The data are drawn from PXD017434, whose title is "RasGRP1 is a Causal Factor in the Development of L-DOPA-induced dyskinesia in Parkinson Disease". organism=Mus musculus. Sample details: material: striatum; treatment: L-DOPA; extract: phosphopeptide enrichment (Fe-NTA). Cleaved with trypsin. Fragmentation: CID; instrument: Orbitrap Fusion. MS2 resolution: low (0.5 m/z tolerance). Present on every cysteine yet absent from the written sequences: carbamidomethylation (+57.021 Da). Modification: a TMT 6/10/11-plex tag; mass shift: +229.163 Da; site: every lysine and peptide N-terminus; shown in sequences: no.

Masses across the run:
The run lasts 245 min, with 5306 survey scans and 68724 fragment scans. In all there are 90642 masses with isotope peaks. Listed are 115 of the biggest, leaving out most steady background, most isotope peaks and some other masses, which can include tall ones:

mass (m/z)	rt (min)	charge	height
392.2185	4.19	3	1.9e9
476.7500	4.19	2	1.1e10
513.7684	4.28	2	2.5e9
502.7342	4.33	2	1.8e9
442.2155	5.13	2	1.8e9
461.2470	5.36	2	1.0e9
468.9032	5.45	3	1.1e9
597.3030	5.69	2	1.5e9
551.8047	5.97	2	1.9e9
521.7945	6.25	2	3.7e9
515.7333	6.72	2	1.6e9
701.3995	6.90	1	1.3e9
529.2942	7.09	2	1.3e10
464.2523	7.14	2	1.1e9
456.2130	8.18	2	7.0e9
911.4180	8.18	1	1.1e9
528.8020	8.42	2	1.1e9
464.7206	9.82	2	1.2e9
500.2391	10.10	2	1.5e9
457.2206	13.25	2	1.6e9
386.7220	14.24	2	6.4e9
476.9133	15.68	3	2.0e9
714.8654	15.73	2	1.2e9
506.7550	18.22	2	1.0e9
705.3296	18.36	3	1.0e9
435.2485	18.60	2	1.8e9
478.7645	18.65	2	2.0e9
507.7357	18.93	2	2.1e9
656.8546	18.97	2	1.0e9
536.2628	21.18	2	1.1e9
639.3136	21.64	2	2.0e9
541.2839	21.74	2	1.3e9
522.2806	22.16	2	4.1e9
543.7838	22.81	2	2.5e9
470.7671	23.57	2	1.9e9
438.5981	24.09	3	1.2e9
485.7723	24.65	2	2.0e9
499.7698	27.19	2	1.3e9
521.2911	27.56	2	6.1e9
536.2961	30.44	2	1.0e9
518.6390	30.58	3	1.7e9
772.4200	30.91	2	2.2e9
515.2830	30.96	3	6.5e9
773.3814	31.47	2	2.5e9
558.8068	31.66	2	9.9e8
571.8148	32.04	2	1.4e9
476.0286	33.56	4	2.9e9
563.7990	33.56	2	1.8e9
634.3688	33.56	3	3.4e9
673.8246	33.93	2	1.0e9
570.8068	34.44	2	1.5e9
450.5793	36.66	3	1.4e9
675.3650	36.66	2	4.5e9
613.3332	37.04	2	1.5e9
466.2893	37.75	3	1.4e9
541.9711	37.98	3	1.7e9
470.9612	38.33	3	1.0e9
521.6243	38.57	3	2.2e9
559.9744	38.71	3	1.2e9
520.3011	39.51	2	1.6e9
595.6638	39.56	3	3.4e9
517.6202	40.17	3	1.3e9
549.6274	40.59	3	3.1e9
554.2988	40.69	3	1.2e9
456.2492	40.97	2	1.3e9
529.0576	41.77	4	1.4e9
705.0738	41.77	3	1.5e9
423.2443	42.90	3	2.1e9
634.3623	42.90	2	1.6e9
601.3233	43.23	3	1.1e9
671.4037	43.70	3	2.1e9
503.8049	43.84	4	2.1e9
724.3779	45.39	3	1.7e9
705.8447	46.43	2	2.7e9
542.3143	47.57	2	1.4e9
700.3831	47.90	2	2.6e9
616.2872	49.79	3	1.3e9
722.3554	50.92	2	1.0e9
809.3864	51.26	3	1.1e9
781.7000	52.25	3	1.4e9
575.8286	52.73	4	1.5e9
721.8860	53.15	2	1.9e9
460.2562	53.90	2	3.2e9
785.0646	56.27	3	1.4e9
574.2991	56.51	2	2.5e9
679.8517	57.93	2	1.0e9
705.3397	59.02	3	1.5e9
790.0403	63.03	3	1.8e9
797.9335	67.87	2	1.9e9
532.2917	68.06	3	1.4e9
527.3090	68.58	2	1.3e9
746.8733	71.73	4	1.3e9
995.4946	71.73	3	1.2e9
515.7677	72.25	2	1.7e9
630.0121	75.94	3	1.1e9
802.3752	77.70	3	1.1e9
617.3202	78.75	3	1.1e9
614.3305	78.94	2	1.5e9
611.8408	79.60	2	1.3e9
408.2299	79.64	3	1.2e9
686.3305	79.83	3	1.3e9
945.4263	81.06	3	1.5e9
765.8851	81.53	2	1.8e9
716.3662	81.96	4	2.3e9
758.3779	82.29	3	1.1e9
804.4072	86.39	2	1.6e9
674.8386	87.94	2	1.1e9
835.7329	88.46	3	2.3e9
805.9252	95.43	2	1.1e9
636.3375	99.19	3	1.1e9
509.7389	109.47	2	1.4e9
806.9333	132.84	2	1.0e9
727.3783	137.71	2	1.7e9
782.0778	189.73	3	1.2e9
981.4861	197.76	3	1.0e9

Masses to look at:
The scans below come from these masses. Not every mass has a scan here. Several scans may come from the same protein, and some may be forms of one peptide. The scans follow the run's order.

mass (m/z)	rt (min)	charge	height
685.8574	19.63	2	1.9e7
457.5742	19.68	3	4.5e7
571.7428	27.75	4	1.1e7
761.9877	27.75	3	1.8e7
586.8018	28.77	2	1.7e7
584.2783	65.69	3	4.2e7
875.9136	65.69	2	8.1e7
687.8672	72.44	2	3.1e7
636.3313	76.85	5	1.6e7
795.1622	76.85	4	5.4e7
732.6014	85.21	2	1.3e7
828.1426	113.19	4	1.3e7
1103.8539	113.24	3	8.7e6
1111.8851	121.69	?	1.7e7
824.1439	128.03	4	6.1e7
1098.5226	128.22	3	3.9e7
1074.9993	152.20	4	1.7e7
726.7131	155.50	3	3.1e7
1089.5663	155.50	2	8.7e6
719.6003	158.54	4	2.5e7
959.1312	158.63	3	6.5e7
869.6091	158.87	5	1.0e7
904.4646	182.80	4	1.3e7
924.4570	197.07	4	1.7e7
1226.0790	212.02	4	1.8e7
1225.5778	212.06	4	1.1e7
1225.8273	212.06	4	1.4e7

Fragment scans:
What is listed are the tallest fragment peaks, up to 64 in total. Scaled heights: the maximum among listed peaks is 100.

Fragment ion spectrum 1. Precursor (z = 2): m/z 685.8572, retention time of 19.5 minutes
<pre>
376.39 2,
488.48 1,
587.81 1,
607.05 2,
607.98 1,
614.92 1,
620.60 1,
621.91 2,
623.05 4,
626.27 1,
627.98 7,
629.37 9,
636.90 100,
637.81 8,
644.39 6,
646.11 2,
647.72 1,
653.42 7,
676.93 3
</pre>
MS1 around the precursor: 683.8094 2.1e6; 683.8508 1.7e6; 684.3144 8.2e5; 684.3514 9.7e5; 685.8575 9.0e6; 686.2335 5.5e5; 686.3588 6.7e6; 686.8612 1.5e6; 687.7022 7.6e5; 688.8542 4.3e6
Proposed peptides:
1. EESS(+79.97)PRK (probable)
2. EES(+79.97)SPRK (outside chance)
Localization is not certain.
From: Ankyrin-2 (Ank2, Q8C8R3) (or a close relative)
Assigned peaks for the leading candidate:
p-H3PO4++	636.90
y3	629.37
b4-H3PO4	644.39
p-H2O++	676.93

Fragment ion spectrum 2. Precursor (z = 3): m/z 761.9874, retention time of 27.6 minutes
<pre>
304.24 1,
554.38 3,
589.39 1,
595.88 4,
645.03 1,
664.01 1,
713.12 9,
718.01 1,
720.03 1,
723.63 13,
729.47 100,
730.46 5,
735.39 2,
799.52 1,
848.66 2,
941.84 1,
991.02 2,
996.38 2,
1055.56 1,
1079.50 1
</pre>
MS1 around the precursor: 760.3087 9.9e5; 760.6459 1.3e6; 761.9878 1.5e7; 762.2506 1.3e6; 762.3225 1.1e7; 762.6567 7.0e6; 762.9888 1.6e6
Proposed peptides:
1. DSLAHQDT(+79.97)CENDREER (probable)
From: Ankyrin-2 (Ank2, Q8C8R3)
Assigned peaks:
p-H3PO4+++	729.47
y9-H3PO4++	595.88
y8++	554.38
b5-H2O	735.39
b8-H3PO4	1079.50

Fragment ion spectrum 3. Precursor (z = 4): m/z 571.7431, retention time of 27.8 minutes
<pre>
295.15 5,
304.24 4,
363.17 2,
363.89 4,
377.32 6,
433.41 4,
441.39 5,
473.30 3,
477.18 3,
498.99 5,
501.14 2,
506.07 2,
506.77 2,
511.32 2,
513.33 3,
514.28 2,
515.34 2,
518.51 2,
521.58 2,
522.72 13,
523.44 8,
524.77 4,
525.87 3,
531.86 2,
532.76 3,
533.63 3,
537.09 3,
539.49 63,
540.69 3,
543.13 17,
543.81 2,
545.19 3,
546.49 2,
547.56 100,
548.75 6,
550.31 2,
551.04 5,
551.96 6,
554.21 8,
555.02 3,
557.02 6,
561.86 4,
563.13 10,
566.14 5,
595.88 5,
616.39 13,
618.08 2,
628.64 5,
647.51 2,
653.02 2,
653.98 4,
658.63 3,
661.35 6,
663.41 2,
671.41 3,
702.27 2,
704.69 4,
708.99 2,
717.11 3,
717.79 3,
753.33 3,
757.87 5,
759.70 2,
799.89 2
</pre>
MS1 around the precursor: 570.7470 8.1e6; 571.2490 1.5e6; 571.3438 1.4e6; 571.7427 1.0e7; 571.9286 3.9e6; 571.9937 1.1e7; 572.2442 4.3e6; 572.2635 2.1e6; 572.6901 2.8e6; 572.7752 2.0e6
Proposed peptides:
1. DSLAHQDT(+79.97)CENDREER (secure)
From: Ankyrin-2 (Ank2, Q8C8R3)
Assigned peaks:
p-H3PO4++++	547.56
b4	616.39
y8++	554.21
y2	304.24

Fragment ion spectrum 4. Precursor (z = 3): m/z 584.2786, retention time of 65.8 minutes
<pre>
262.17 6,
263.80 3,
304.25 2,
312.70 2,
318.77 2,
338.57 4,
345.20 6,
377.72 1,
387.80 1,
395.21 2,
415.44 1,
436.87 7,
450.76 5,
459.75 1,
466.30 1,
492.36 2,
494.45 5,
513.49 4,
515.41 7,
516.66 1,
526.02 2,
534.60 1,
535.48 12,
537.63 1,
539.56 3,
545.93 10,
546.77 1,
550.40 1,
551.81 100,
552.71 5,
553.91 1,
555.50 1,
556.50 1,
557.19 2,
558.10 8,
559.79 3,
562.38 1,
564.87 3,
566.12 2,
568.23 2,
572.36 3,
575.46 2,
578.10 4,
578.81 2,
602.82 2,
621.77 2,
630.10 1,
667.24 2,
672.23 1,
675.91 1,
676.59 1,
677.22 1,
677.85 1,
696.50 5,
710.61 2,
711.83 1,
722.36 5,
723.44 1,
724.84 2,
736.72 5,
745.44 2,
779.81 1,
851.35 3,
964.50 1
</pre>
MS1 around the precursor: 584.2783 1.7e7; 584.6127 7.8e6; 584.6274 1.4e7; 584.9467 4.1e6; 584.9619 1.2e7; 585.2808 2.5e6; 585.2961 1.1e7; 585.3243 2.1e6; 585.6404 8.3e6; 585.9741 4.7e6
Proposed peptides:
1. ARS(+79.97)YIETETESR (secure)
From: Ankyrin-2 (Ank2, Q8C8R3)
Assigned peaks:
p-H3PO4+++	551.81
b6++	515.41
y2	262.17
b4-H3PO4++	345.20
b5++	450.76
y6	722.36
b10-H3PO4++	696.50
y7	851.35
b3-H3PO4++	263.80
b10++	745.44
y6 iso1	723.44

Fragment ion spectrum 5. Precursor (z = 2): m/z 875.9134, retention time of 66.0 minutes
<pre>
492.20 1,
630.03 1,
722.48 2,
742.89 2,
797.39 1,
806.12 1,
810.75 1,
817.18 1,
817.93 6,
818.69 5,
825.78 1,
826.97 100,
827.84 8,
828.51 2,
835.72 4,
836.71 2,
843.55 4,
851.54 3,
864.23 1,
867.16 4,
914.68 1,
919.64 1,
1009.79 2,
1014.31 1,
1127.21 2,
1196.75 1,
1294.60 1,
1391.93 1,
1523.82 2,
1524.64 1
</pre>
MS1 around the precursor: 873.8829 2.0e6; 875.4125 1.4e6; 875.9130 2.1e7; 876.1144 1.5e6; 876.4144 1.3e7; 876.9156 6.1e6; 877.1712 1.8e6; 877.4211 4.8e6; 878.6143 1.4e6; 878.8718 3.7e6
Proposed peptides:
1. ARS(+79.97)YIETETESR (probable)
From: Ankyrin-2 (Ank2, Q8C8R3)
Assigned peaks:
p-H3PO4++	826.97
p-H2O++	867.16
y7	851.54
y10-H3PO4	1196.75

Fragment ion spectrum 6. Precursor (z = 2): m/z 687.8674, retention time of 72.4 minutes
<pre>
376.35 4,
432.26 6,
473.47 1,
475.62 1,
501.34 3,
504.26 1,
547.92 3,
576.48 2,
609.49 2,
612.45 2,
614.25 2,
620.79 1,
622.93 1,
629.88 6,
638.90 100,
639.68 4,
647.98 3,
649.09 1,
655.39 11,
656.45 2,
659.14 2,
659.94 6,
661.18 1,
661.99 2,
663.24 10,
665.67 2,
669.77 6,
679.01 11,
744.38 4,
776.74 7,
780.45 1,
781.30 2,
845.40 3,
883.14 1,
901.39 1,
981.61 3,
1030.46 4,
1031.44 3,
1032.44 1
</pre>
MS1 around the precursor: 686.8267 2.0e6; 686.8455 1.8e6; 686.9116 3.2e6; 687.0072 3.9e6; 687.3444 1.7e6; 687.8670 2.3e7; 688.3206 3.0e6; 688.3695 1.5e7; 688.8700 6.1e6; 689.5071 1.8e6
Proposed peptides:
1. SDS(+79.97)LSTVK (probable)
2. S(+79.97)DSLSTVK (outside chance)
Localization is not certain.
From: Ankyrin-2 (Ank2, Q8C8R3)
Assigned peaks for the leading candidate:
p-H3PO4++	638.90
p-H2O++	679.01
b2	432.26
y1	376.35
b3-H3PO4	501.34
b7-H2O	981.61
y3	576.48
b5-H2O	781.30
b4-H3PO4	614.25

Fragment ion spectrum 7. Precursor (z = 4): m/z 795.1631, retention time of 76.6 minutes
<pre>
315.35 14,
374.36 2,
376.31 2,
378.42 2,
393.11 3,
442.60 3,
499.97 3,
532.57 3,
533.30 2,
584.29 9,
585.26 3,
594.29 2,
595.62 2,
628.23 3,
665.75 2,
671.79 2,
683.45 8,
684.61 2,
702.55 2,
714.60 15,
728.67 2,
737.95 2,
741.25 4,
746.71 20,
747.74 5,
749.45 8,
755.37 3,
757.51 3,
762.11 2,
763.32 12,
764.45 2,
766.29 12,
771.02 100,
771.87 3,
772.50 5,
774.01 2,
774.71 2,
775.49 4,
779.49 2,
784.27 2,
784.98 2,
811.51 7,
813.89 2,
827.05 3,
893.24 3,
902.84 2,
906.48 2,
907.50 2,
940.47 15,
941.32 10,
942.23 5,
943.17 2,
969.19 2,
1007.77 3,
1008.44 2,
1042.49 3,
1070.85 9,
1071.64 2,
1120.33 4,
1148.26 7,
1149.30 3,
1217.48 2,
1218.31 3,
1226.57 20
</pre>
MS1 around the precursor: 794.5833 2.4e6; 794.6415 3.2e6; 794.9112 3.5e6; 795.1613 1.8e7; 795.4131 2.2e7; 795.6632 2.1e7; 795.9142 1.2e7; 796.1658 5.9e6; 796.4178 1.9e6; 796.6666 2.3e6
Proposed peptides:
1. GSPIVQEPEEASEPKEESS(+79.97)PRK (probable)
2. GSPIVQEPEEASEPKEES(+79.97)SPRK (outside chance)
Localization is not certain.
From: Ankyrin-2 (Ank2, Q8C8R3)
Assigned peaks for the leading candidate:
p-H3PO4++++	771.02
y15+++	746.71
b19-H3PO4++	1226.57
b7	940.47
y14+++	714.60
y3++	315.35
b7 iso1	941.32
b4	584.29
y15-H3PO4++ or y14++	1070.85
b5	683.45
y9-H3PO4++	749.45
b17++	1148.26
b6	811.51
y12-H3PO4++	893.24
b4 iso1	585.26
b5 iso1	684.61
y11++	906.48

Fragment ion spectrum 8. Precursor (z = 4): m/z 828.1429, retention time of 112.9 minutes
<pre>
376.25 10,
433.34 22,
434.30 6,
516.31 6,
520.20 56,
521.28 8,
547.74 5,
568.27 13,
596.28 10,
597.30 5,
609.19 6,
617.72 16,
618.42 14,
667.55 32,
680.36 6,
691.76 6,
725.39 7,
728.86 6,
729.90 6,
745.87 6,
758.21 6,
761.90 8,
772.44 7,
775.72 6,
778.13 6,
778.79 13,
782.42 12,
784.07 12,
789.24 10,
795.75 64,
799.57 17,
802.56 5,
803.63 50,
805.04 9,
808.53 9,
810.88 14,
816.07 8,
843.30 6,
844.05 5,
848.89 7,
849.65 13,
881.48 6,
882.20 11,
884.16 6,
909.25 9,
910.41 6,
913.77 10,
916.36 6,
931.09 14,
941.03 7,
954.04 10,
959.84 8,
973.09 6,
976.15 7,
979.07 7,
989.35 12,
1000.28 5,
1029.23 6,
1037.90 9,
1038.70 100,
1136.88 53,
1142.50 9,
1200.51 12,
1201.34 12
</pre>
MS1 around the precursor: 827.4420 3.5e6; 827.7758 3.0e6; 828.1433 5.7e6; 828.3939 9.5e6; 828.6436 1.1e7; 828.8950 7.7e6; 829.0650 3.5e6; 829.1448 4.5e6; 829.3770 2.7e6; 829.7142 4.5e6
Proposed peptides:
1. TEGDSPAAALS(+79.97)PQM(+15.99)HQEPVQQDFSGK (probable)
2. TEGDS(+79.97)PAAALSPQM(+15.99)HQEPVQQDFSGK (outside chance)
Localization is not certain.
From: Ankyrin-2 (Ank2, Q8C8R3)
Assigned peaks for the leading candidate:
y7 or b17++	1038.70
y3	520.20
b19++	1136.88
p-H3PO4++++	803.63
y4	667.55
y2	433.34
y5	782.42
b17-H3PO4++	989.35
b20++	1200.51
y1	376.25
y19+++	808.53
b10	1142.50
y3 iso1	521.28
y2 iso1	434.30

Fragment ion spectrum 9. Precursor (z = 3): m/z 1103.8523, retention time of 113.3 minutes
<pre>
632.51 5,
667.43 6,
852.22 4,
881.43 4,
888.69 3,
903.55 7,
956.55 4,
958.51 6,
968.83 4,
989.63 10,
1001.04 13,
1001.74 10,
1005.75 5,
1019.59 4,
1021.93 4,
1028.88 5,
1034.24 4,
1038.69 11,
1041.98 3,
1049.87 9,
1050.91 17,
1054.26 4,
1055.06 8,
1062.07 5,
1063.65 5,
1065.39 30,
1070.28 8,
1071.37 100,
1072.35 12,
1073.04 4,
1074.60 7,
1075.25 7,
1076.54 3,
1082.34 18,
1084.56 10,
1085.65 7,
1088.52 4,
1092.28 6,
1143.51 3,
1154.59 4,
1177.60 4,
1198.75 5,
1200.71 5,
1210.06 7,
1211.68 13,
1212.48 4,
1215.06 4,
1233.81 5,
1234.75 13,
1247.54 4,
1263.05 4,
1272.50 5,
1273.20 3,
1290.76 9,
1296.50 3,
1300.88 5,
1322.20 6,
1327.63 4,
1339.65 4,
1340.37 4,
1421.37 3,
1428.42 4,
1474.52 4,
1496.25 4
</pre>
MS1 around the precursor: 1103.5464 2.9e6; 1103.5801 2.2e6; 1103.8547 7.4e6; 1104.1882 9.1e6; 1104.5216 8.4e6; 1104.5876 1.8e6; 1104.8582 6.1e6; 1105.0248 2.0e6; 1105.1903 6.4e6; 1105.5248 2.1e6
Proposed peptides:
1. TEGDSPAAALS(+79.97)PQM(+15.99)HQEPVQQDFSGK (probable)
From: Ankyrin-2 (Ank2, Q8C8R3)
Assigned peaks:
p-H3PO4+++	1071.37
y9	1234.75
b11-H3PO4	1211.68
y15++	1001.04
y7 or b17++	1038.69
y16++	1084.56
b17-H3PO4++	989.63
y22-H3PO4++	1290.76
y4	667.43
b8	958.51
b22++	1322.20
y17-H3PO4++	1092.28
b4	632.51
b20++	1200.71
y20-H3PO4++	1198.75
b11-H3PO4 iso1	1212.48
y22++	1339.65
y13++	888.69
b22-H3PO4++	1273.20

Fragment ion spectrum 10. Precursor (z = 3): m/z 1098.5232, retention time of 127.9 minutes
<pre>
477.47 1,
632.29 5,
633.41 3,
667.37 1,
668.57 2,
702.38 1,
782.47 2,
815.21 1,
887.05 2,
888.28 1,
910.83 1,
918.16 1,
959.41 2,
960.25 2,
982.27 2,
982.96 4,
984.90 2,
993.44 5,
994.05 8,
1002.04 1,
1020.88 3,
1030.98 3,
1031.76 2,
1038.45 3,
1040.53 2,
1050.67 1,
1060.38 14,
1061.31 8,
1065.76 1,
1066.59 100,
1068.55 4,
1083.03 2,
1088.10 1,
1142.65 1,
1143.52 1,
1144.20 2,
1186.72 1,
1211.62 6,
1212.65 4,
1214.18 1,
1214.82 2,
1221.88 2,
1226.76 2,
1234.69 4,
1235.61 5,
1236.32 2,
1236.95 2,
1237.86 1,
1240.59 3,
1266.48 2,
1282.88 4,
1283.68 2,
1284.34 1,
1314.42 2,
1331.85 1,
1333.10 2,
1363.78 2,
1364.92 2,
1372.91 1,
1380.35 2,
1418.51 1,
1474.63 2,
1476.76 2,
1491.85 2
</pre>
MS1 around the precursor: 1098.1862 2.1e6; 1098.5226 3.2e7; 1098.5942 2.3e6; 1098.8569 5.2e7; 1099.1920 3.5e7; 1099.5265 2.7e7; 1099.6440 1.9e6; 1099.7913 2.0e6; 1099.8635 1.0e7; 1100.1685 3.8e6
Against scan 9, the neutral mass is about 15.99 Da lighter. Recurring here: that scan's b4 and y9. Moved by the same mass, divided by the ion's charge: that scan's b22++ to 1314.42.
Proposed peptides:
1. TEGDSPAAALS(+79.97)PQMHQEPVQQDFSGK (probable)
From: Ankyrin-2 (Ank2, Q8C8R3)
Assigned peaks:
b11-H3PO4	1211.62
b4	632.29
b11-H3PO4 iso1	1212.65
y22-H3PO4++	1282.88
y9	1234.69
b4 iso1	633.41
y7	1038.45
b22++	1314.42
y5	782.47
y10	1363.78
y10 iso1	1364.92

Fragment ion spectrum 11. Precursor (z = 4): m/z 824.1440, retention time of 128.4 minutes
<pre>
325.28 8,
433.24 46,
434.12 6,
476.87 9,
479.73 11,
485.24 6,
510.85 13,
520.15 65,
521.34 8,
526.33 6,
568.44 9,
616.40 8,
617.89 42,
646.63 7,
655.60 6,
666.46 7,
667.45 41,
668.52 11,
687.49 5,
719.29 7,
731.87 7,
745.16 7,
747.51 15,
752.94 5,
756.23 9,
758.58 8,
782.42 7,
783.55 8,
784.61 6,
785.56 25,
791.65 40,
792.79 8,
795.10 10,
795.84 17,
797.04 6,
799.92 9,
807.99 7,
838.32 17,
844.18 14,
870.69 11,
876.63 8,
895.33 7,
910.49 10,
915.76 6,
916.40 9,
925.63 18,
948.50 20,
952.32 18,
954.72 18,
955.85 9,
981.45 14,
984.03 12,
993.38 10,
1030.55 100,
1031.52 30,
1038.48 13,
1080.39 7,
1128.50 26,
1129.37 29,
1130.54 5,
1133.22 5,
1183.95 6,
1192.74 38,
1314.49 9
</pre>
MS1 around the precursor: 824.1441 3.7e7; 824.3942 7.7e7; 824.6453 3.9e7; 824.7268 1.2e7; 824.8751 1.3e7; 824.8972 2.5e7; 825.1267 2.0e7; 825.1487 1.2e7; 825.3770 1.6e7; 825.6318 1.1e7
Same neutral mass as scan 10, in a different charge state and at about the same time. Recurring here: scan 10's b22++, y5 and y7.
Proposed peptides:
1. TEGDSPAAALS(+79.97)PQMHQEPVQQDFSGK (probable)
From: Ankyrin-2 (Ank2, Q8C8R3)
Assigned peaks:
b17++	1030.55
y3	520.15
y2	433.24
y9++	617.89
y4	667.45
b20++	1192.74
b19++	1128.50
b17-H3PO4++	981.45
y7	1038.48
y15-H2O++	984.03
y4 iso1	668.52
y6	910.49
y15++	993.38
p-H3PO4++++	799.92
b22++	1314.49
y3 iso1	521.34
y5	782.42
b5	719.29
y2 iso1	434.12
y17++	1133.22

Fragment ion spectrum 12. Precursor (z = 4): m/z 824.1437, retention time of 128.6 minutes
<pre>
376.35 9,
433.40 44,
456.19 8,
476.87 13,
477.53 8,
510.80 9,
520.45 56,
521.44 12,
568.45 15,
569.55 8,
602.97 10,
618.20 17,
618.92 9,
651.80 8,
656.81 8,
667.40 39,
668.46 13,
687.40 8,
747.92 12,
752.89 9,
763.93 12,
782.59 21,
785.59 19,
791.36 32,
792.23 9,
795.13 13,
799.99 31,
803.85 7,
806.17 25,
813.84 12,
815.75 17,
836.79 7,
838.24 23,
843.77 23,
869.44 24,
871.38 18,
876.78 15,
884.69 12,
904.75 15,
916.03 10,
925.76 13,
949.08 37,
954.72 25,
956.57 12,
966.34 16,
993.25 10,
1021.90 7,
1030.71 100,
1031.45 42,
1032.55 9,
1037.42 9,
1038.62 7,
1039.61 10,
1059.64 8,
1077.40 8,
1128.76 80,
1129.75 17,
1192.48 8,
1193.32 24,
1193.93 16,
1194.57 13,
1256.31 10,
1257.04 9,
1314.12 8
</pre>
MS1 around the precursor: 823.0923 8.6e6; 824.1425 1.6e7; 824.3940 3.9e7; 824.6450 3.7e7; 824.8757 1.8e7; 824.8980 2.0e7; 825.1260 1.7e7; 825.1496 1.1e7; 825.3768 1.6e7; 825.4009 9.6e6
Same precursor as scan 11 and at about the same time. A modification may sit on another residue here, which would move the fragments between the two sites. Shared peaks include scan 11's b20++, b22++, y2, y3, y4, y5, y9++ and y15++.
Proposed peptides:
1. TEGDS(+79.97)PAAALSPQMHQEPVQQDFSGK (favoured)
2. TEGDSPAAALS(+79.97)PQMHQEPVQQDFSGK (outside chance)
Localization is not certain.
From: Ankyrin-2 (Ank2, Q8C8R3)
Assigned peaks for the leading candidate:
b17++	1030.71
b19++ or y18++	1128.76
y3	520.45
y2	433.40
y4	667.40
p-H3PO4++++	799.99
b7-H3PO4	869.44
y5	782.59
y9++	618.20
b16++	966.34
y4 iso1	668.46
y3 iso1	521.44
y15++	993.25
y1	376.35
b21++	1257.04
b22++	1314.12
y6++	456.19
b20++	1192.48

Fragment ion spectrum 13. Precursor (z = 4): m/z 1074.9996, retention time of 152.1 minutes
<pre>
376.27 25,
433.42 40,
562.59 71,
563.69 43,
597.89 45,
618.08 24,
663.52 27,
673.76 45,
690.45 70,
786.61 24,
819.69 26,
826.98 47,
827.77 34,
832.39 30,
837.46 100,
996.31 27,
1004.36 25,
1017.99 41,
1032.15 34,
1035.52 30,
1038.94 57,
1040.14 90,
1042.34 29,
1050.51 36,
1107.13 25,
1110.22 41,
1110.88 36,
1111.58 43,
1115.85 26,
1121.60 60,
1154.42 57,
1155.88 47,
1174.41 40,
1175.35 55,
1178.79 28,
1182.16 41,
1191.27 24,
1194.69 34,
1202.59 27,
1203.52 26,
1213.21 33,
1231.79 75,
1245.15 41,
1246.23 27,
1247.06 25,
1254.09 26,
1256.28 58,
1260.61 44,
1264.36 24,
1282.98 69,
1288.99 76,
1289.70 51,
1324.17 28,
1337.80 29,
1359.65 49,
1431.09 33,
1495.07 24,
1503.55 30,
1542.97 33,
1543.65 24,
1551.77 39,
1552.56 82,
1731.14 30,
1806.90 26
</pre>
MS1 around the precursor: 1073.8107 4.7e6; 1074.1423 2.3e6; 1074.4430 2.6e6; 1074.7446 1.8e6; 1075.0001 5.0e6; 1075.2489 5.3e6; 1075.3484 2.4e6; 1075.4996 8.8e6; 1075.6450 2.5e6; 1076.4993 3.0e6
Proposed peptides:
1. QSQGTTPDTTPART(+79.97)PTEEGT(+79.97)PTSEQNPFLFQEGK as its M+1 isotope (outside chance)
2. QSQGTTPDTT(+79.97)PARTPTEEGT(+79.97)PTSEQNPFLFQEGK as its M+1 isotope (outside chance)
3. QSQGTTPDTT(+79.97)PART(+79.97)PTEEGTPTSEQNPFLFQEGK as its M+1 isotope (outside chance)
4. QSQGTTPDTTPART(+79.97)PTEEGTPTS(+79.97)EQNPFLFQEGK as its M+1 isotope (outside chance)
Localization is not certain.
From: Ankyrin-2 (Ank2, Q8C8R3), if the peptide is right
Assigned peaks for the leading candidate:
y5	837.46
b17++	1040.14
y3	562.59
y4	690.45
y28+++	1155.88
y8++	597.89
y18++	1174.41
y2	433.42
b26++	1551.77
p-H3PO4++++	1050.51
y8	1194.69
b24++	1431.09
b6	832.39
y16-H3PO4++	996.31
y1	376.27
y20-H2O++	1264.36
b25++	1495.07

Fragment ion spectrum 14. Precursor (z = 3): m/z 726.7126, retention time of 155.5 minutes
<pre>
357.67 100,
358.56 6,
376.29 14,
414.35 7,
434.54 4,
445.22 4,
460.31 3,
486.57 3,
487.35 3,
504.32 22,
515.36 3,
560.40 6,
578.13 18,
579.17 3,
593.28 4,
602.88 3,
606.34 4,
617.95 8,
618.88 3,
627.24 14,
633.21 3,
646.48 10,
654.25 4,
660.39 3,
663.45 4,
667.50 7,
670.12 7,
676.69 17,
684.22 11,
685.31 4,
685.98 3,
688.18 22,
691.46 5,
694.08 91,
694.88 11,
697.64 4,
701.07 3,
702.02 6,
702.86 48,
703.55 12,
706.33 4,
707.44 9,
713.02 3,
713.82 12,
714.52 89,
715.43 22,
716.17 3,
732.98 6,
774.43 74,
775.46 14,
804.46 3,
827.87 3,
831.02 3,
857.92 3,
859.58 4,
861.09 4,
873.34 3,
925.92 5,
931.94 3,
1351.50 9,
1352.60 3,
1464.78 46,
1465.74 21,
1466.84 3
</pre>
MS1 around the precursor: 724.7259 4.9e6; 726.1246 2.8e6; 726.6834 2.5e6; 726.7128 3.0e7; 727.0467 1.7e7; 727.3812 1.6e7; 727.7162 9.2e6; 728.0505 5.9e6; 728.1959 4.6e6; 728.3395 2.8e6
Proposed peptides:
1. TEWQPS(+79.97)PTDIPLQK (probable)
2. TEWQPSPT(+79.97)DIPLQK (outside chance)
Localization is not certain.
From: Ankyrin-2 (Ank2, Q8C8R3)
Assigned peaks for the leading candidate:
y4++	357.67
p-H3PO4+++	694.08
y4	714.52
b4	774.43
y10++	702.86
b10	1464.78
y4 iso1	715.43
y2	504.32
b10 iso1	1465.74
b9++	676.69
b9-H3PO4++	627.24
b4 iso1	775.46
y1	376.29
b10-H3PO4++	684.22
b3	646.48
b9	1351.50
y5++	414.35
b9 iso1	1352.60
b2	460.31

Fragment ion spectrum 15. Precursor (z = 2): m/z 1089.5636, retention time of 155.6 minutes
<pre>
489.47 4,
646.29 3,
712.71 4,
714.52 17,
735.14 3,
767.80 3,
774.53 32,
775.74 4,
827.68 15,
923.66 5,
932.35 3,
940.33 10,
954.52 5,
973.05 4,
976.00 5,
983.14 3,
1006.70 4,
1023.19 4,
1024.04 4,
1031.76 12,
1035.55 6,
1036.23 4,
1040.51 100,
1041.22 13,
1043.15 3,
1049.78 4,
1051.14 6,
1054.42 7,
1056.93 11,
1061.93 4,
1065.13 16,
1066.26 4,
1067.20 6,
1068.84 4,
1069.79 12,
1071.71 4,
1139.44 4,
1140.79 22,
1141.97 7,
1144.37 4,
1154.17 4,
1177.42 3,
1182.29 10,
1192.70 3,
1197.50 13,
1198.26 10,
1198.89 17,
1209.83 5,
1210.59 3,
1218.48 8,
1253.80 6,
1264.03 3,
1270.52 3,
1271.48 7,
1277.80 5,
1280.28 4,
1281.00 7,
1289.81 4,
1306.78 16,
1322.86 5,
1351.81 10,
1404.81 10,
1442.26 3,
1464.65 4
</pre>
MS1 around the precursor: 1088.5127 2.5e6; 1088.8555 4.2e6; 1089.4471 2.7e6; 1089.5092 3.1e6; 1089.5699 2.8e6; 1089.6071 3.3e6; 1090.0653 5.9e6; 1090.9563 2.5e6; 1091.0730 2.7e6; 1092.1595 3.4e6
The same neutral mass as scan 14, at another charge and at about the same time. The peaks in common include that scan's b4, b9, b10 and y4.
Proposed peptides:
1. TEWQPS(+79.97)PTDIPLQK (secure)
From: Ankyrin-2 (Ank2, Q8C8R3)
Assigned peaks:
p-H3PO4++	1040.51
b4	774.53
y8	1140.79
y4	714.52
y10-H3PO4	1306.78
y5	827.68
y10	1404.81
b9	1351.81
y8 iso1	1141.97
b9-H3PO4	1253.80
y9-H3PO4	1209.83
y9-H2O	1289.81
b10	1464.65

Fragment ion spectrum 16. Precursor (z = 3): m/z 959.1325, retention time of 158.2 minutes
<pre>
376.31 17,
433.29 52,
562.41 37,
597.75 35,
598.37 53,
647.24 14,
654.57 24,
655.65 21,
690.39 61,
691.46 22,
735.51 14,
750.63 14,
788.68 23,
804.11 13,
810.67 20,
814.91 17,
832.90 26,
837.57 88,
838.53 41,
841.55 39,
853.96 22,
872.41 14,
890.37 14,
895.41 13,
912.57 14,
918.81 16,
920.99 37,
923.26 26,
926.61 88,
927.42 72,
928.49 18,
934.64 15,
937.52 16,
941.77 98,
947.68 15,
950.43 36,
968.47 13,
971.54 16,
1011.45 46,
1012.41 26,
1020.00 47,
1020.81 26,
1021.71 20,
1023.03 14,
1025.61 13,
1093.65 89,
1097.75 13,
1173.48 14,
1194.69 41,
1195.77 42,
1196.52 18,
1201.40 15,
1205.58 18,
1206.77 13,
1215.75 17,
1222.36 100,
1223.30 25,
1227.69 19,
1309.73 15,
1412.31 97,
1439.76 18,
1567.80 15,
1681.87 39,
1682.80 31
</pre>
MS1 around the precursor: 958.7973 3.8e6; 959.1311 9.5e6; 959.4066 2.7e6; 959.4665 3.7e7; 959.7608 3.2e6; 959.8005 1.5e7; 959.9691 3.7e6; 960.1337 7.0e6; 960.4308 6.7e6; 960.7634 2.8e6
Proposed peptides:
1. T(+79.97)PTEEGTPTSEQNPFLFQEGK (uncertain)
2. TPTEEGT(+79.97)PTSEQNPFLFQEGK (outside chance)
3. TPT(+79.97)EEGTPTSEQNPFLFQEGK (outside chance)
Localization is not certain.
From: Ankyrin-2 (Ank2, Q8C8R3)
Assigned peaks for the leading candidate:
b19++	1222.36
b17++	1093.65
y5	837.57
p-H3PO4+++	926.61
y4	690.39
y2	433.29
b16++	1020.00
y8	1194.69
y5 iso1	838.53
b13++	841.55
b13	1681.87
y3	562.41
y6	950.43
b13 iso1	1682.80
y4 iso1	691.46
b9-H2O	1205.58
b11	1439.76
y1	376.31
b12	1567.80
b19-H3PO4++	1173.48
b12-H3PO4++	735.51
b14++	890.37
b7	1025.61
y7	1097.75
b9-H2O iso1	1206.77

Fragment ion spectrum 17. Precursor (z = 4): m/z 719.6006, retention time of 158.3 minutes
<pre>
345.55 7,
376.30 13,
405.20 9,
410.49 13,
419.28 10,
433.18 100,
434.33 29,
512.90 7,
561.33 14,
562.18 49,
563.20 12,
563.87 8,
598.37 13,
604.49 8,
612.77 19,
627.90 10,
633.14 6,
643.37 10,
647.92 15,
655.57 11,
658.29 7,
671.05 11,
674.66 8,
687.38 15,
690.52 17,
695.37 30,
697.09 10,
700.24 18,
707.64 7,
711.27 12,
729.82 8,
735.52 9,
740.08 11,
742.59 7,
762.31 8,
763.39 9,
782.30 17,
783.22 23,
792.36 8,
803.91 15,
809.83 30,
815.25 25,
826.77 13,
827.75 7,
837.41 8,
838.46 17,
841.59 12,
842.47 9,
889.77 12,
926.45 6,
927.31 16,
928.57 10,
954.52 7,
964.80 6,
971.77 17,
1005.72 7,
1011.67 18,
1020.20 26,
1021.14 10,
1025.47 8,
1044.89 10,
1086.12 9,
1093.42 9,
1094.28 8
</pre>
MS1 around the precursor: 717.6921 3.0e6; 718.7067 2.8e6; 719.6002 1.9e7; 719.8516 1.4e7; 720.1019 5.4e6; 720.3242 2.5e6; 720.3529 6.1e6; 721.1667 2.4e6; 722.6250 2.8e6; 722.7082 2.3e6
Proposed peptides:
1. TPTEEGT(+79.97)PTSEQNPFLFQEGK (uncertain)
2. T(+79.97)PTEEGTPTSEQNPFLFQEGK (outside chance)
3. TPT(+79.97)EEGTPTSEQNPFLFQEGK (outside chance)
Localization is not certain.
From: Ankyrin-2 (Ank2, Q8C8R3)
Assigned peaks for the leading candidate:
y2	433.18
y3	562.18
p-H3PO4++++	695.37
y2 iso1	434.33
b16++	1020.20
y4	690.52
y12++	826.77
y1	376.30
b14++	889.77
y3 iso1	563.20
b13++	841.59
y16++ or b17-H3PO4++	1044.89
y5++	419.28
b17++	1093.42
b12-H3PO4++	735.52
b7	1025.47
y5	837.41
b13-H3PO4++	792.36
b4	658.29
b15-H2O++	954.52
y14++	926.45

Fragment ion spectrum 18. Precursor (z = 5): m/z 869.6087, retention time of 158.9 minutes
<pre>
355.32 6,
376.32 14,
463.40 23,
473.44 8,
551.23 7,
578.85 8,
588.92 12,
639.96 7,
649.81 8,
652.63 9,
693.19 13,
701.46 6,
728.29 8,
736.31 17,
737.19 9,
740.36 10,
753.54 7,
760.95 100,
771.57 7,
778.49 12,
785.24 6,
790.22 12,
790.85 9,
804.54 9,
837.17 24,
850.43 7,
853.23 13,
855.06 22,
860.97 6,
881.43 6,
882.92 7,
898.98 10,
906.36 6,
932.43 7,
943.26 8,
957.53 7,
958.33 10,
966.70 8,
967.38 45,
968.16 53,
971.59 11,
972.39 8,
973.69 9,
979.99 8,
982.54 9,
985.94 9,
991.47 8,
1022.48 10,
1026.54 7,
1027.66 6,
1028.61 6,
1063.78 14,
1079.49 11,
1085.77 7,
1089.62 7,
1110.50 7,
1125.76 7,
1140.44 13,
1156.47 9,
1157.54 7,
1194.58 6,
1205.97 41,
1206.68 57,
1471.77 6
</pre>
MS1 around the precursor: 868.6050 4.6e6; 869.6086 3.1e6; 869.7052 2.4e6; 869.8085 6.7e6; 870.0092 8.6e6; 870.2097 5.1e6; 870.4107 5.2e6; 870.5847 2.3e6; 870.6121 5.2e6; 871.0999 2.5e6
Proposed peptides:
1. Y(+79.97)VSSDGTEKEEVTMQGMPQEPVNIEDGDNYSK (outside chance)
2. YVS(+79.97)SDGTEKEEVTMQGMPQEPVNIEDGDNYSK (outside chance)
3. YVSS(+79.97)DGTEKEEVTMQGMPQEPVNIEDGDNYSK (outside chance)
4. YVSSDGT(+79.97)EKEEVTMQGMPQEPVNIEDGDNYSK (outside chance)
Localization is not certain.
From: Ankyrin-2 (Ank2, Q8C8R3)
Assigned peaks for the leading candidate:
y15++	967.38
b17++	1205.97
y2	463.40
y13++	855.06
y1	376.32
b16++	1140.44
y4	740.36
y8	1156.47
b13++	982.54
b4-H2O	728.29
y8++	578.85
b1	473.44
a7	991.47
y8 iso1	1157.54
b9++	753.54
y18++	1125.76

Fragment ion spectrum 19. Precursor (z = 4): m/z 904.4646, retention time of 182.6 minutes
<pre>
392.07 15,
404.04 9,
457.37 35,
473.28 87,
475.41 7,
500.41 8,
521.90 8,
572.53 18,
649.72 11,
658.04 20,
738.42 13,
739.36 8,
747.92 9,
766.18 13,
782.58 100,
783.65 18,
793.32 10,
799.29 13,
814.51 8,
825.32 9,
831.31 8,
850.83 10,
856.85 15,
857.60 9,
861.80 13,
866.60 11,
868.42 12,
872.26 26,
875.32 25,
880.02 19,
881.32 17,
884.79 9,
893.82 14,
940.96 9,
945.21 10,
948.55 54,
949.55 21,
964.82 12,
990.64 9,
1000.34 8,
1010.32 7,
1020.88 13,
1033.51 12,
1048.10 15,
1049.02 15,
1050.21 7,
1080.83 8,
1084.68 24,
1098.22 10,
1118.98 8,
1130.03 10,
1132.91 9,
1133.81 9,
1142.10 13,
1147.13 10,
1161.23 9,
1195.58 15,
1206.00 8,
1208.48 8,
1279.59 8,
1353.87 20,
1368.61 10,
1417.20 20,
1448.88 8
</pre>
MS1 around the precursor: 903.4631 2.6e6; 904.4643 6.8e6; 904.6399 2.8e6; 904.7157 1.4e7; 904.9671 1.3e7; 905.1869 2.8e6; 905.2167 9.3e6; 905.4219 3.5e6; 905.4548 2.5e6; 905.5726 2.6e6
Proposed peptides:
1. VQPPSPLPSSIDSNSS(+79.97)PEEATQFQPIVPK (favoured)
2. VQPPSPLPSSIDSNS(+79.97)SPEEATQFQPIVPK (outside chance)
Localization is not certain.
From: Ankyrin-2 (Ank2, Q8C8R3), if the peptide is right
Assigned peaks for the leading candidate:
y5	782.58
y2	473.28
b7	948.55
b2	457.37
y17++	1084.68
b7 iso1	949.55
b24++ or b25-H3PO4++	1417.20
p-H3PO4++++	880.02
y3	572.53
y5 iso1	783.65
b5	738.42
y18++	1142.10
b15++	868.42
y14++	940.96
b19-H3PO4++	1080.83
b17++	1000.34
b22++	1279.59

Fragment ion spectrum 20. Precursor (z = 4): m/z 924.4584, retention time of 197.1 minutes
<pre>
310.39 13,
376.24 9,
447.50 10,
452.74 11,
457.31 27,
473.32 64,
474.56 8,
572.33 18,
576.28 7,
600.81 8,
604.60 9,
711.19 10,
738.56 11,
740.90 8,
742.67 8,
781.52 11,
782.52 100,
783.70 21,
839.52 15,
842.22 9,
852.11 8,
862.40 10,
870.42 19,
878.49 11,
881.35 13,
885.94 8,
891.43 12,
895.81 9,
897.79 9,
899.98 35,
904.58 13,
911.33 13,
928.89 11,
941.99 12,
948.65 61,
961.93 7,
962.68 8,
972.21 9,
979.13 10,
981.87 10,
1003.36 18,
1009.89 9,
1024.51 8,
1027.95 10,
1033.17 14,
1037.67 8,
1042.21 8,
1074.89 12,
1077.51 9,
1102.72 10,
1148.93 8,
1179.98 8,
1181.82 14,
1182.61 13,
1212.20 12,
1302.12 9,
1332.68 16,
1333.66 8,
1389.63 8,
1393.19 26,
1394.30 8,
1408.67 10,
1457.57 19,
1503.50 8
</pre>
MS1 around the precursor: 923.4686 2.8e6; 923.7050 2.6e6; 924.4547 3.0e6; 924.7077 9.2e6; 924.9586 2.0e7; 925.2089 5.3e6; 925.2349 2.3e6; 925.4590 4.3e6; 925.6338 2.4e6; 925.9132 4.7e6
Proposed peptides:
1. VQPPSPLPSSIDSNS(+79.97)S(+79.97)PEEATQFQPIVPK (outside chance)
2. VQPPSPLPSSIDS(+79.97)NSS(+79.97)PEEATQFQPIVPK (outside chance)
3. VQPPSPLPSSIDSNSS(+79.97)PEEAT(+79.97)QFQPIVPK (outside chance)
4. VQPPSPLPSSIDSNS(+79.97)SPEEAT(+79.97)QFQPIVPK (outside chance)
Localization is not certain.
From: Ankyrin-2 (Ank2, Q8C8R3), if the peptide is right
Assigned peaks for the leading candidate:
y5	782.52
y2	473.32
b7	948.65
p-H3PO4++++	899.98
b2	457.31
b23++	1393.19
y5 iso1	783.70
b24++	1457.57
y3	572.33
b11	1332.68
b5	738.56
y1	376.24
b11 iso1	1333.66

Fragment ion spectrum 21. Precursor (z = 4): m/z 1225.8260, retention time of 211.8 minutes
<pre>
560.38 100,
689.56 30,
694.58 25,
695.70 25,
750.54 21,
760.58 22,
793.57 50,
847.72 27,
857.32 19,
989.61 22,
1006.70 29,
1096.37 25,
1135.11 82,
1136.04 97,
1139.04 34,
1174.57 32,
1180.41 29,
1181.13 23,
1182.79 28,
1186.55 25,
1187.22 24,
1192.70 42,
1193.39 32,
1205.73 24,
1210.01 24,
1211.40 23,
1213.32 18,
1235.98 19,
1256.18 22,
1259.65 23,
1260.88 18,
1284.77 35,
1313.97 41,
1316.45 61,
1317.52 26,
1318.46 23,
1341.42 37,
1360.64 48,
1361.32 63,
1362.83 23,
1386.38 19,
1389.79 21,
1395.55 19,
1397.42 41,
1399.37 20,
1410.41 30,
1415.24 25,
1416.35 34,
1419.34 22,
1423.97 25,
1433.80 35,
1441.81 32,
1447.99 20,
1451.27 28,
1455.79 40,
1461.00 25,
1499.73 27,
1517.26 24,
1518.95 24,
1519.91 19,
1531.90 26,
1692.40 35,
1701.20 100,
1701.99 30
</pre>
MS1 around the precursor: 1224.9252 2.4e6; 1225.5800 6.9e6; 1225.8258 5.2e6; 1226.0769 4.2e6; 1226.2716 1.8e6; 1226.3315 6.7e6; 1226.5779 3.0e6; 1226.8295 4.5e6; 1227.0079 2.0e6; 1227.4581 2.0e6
Proposed peptides:
1. FAMDVPVSELAETDENSDPQIIS(+79.97)PYENVPSSSFFSAEPSK as its M+1 isotope (favoured)
2. FAMDVPVSELAETDENSDPQIISPY(+79.97)ENVPSSSFFSAEPSK as its M+1 isotope (outside chance)
Localization is not certain.
From: Ankyrin-2 (Ank2, Q8C8R3), if the peptide is right
Assigned peaks for the leading candidate:
y3	560.38
b28++	1701.20
y18++	1135.11
b22++	1316.45
b5	793.57
y22++	1360.64
y4	689.56
y6	847.72
y12	1499.73
b4	694.58
b12 or y25++	1518.95
b9	1205.73
b21++	1259.65
y5	760.58
b7	989.61
y12++	750.54
b11	1389.79
b24-H3PO4++	1399.37
y14++	857.32

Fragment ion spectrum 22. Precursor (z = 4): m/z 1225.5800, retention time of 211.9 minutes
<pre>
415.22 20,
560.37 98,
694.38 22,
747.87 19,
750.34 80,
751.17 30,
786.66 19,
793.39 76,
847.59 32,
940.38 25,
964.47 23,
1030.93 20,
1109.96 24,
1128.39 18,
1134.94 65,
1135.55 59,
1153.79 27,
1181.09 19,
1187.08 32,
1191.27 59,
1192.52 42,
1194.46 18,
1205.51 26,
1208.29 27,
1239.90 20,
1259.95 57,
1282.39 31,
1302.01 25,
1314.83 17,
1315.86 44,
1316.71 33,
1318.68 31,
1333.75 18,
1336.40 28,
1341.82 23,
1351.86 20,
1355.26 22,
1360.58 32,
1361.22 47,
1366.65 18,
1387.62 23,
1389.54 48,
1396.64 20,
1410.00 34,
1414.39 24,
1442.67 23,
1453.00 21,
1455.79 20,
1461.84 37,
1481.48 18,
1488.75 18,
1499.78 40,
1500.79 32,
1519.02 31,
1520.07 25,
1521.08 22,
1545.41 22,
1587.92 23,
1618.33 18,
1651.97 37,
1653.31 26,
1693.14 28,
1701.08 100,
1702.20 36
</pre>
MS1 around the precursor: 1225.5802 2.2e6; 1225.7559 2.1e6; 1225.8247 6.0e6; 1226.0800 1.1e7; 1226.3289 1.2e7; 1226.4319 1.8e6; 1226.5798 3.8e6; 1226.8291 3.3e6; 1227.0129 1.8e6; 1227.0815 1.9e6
Proposed peptides:
1. FAMDVPVSELAETDENSDPQIIS(+79.97)PYENVPSSSFFSAEPSK (favoured)
2. FAMDVPVSELAETDENSDPQIISPY(+79.97)ENVPSSSFFSAEPSK (outside chance)
3. FAMDVPVSELAETDENS(+79.97)DPQIISPYENVPSSSFFSAEPSK (outside chance)
Localization is not certain.
From: Ankyrin-2 (Ank2, Q8C8R3)
Assigned peaks for the leading candidate:
b28++	1701.08
y3	560.37
y12++	750.34
b5	793.39
y18++	1134.94
b21++	1259.95
b11	1389.54
y10	1315.86
y12	1499.78
y24++	1461.84
y10 iso1	1316.71
y12 iso1	1500.79
y6	847.59
y22++	1360.58
y25++	1519.02
b10	1318.68
b9	1205.51
b4	694.38
b26-H3PO4++	1545.41
y22-H2O++	1351.86

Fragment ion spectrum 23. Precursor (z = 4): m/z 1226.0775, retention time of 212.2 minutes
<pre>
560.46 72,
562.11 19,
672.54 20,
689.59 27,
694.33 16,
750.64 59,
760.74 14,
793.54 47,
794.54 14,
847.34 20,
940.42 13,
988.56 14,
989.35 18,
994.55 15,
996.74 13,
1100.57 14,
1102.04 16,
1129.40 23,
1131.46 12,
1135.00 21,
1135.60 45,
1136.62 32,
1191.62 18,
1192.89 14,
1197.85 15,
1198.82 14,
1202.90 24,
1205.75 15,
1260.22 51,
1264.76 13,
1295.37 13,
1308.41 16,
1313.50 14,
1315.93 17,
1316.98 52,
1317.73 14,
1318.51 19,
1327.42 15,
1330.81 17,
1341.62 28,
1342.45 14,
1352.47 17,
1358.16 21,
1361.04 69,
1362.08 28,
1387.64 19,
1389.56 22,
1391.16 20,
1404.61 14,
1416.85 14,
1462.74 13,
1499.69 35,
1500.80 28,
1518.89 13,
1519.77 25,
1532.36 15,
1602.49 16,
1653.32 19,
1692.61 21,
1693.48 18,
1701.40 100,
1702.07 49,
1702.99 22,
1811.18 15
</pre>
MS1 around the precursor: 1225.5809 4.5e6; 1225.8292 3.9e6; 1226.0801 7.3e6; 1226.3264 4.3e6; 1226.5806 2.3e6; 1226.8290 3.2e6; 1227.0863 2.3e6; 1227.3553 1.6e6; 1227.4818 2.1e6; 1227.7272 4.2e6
Proposed peptides:
1. FAMDVPVSELAETDENSDPQIIS(+79.97)PYENVPSSSFFSAEPSK as its M+2 isotope (favoured)
From: Ankyrin-2 (Ank2, Q8C8R3), if the peptide is right
Assigned peaks:
y3	560.46
y22++	1361.04
y12++	750.64
b5	793.54
y12	1499.69
y4	689.59
y4-NH3	672.54
y6	847.34
y19++	1191.62
y10	1315.93
b4	694.33
b27-H3PO4++	1602.49
y7	994.55
b9	1205.75
b5 iso1	794.54
b12 or y25++	1518.89

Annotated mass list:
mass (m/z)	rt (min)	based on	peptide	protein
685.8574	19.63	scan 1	EESS(+79.97)PRK (site uncertain)	Ank2 (or a close relative)
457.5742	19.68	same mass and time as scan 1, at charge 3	EESS(+79.97)PRK (site uncertain)	Ank2 (or a close relative)
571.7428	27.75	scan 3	DSLAHQDT(+79.97)CENDREER	Ank2
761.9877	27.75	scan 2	DSLAHQDT(+79.97)CENDREER	Ank2
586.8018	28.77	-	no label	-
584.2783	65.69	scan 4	ARS(+79.97)YIETETESR	Ank2
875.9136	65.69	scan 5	ARS(+79.97)YIETETESR	Ank2
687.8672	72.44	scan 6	SDS(+79.97)LSTVK (site uncertain)	Ank2
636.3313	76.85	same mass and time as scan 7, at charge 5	GSPIVQEPEEASEPKEESS(+79.97)PRK (site uncertain)	Ank2
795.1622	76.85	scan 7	GSPIVQEPEEASEPKEESS(+79.97)PRK (site uncertain)	Ank2
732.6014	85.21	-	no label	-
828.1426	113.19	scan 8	TEGDSPAAALS(+79.97)PQM(+15.99)HQEPVQQDFSGK (site uncertain)	Ank2
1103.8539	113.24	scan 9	TEGDSPAAALS(+79.97)PQM(+15.99)HQEPVQQDFSGK	Ank2
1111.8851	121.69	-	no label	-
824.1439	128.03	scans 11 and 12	TEGDSPAAALS(+79.97)PQMHQEPVQQDFSGK	Ank2
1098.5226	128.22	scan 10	TEGDSPAAALS(+79.97)PQMHQEPVQQDFSGK	Ank2
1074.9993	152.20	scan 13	QSQGTTPDTTPART(+79.97)PTEEGT(+79.97)PTSEQNPFLFQEGK as its M+1 isotope (only a guess)	Ank2, if the peptide is right
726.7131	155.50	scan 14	TEWQPS(+79.97)PTDIPLQK (site uncertain)	Ank2
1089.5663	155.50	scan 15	TEWQPS(+79.97)PTDIPLQK	Ank2
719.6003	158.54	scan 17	TPTEEGT(+79.97)PTSEQNPFLFQEGK (site uncertain)	Ank2
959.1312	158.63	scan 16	T(+79.97)PTEEGTPTSEQNPFLFQEGK (site uncertain)	Ank2
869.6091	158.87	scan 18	Y(+79.97)VSSDGTEKEEVTMQGMPQEPVNIEDGDNYSK (site uncertain)	Ank2
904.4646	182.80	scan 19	VQPPSPLPSSIDSNSS(+79.97)PEEATQFQPIVPK (uncertain)	Ank2, if the peptide is right
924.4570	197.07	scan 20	VQPPSPLPSSIDSNS(+79.97)S(+79.97)PEEATQFQPIVPK (only a guess)	Ank2, if the peptide is right
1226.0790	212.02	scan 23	FAMDVPVSELAETDENSDPQIIS(+79.97)PYENVPSSSFFSAEPSK as its M+2 isotope (uncertain)	Ank2, if the peptide is right
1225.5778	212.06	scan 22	FAMDVPVSELAETDENSDPQIIS(+79.97)PYENVPSSSFFSAEPSK (site uncertain)	Ank2
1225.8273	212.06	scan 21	FAMDVPVSELAETDENSDPQIIS(+79.97)PYENVPSSSFFSAEPSK as its M+1 isotope (uncertain)	Ank2, if the peptide is right

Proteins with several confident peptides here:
- Scans 1, 2, 3, 4, 5, 6, 7, 8, 9, 10, 11, 12, 14, 15, 16, 17, 18 and 22: 10 peptides of Ankyrin-2 (Ank2, Q8C8R3). These scans cover residues 2770-2785, 2861-2900, 3044-3064, 3188-3195, 3310-3323, 3360-3371, 3682-3707, 3763-3784 and 3848-3879 of its 3898 residues. 1 of the peptides could also come from a close relative. Scans 13, 19, 20, 21 and 23 may belong here too.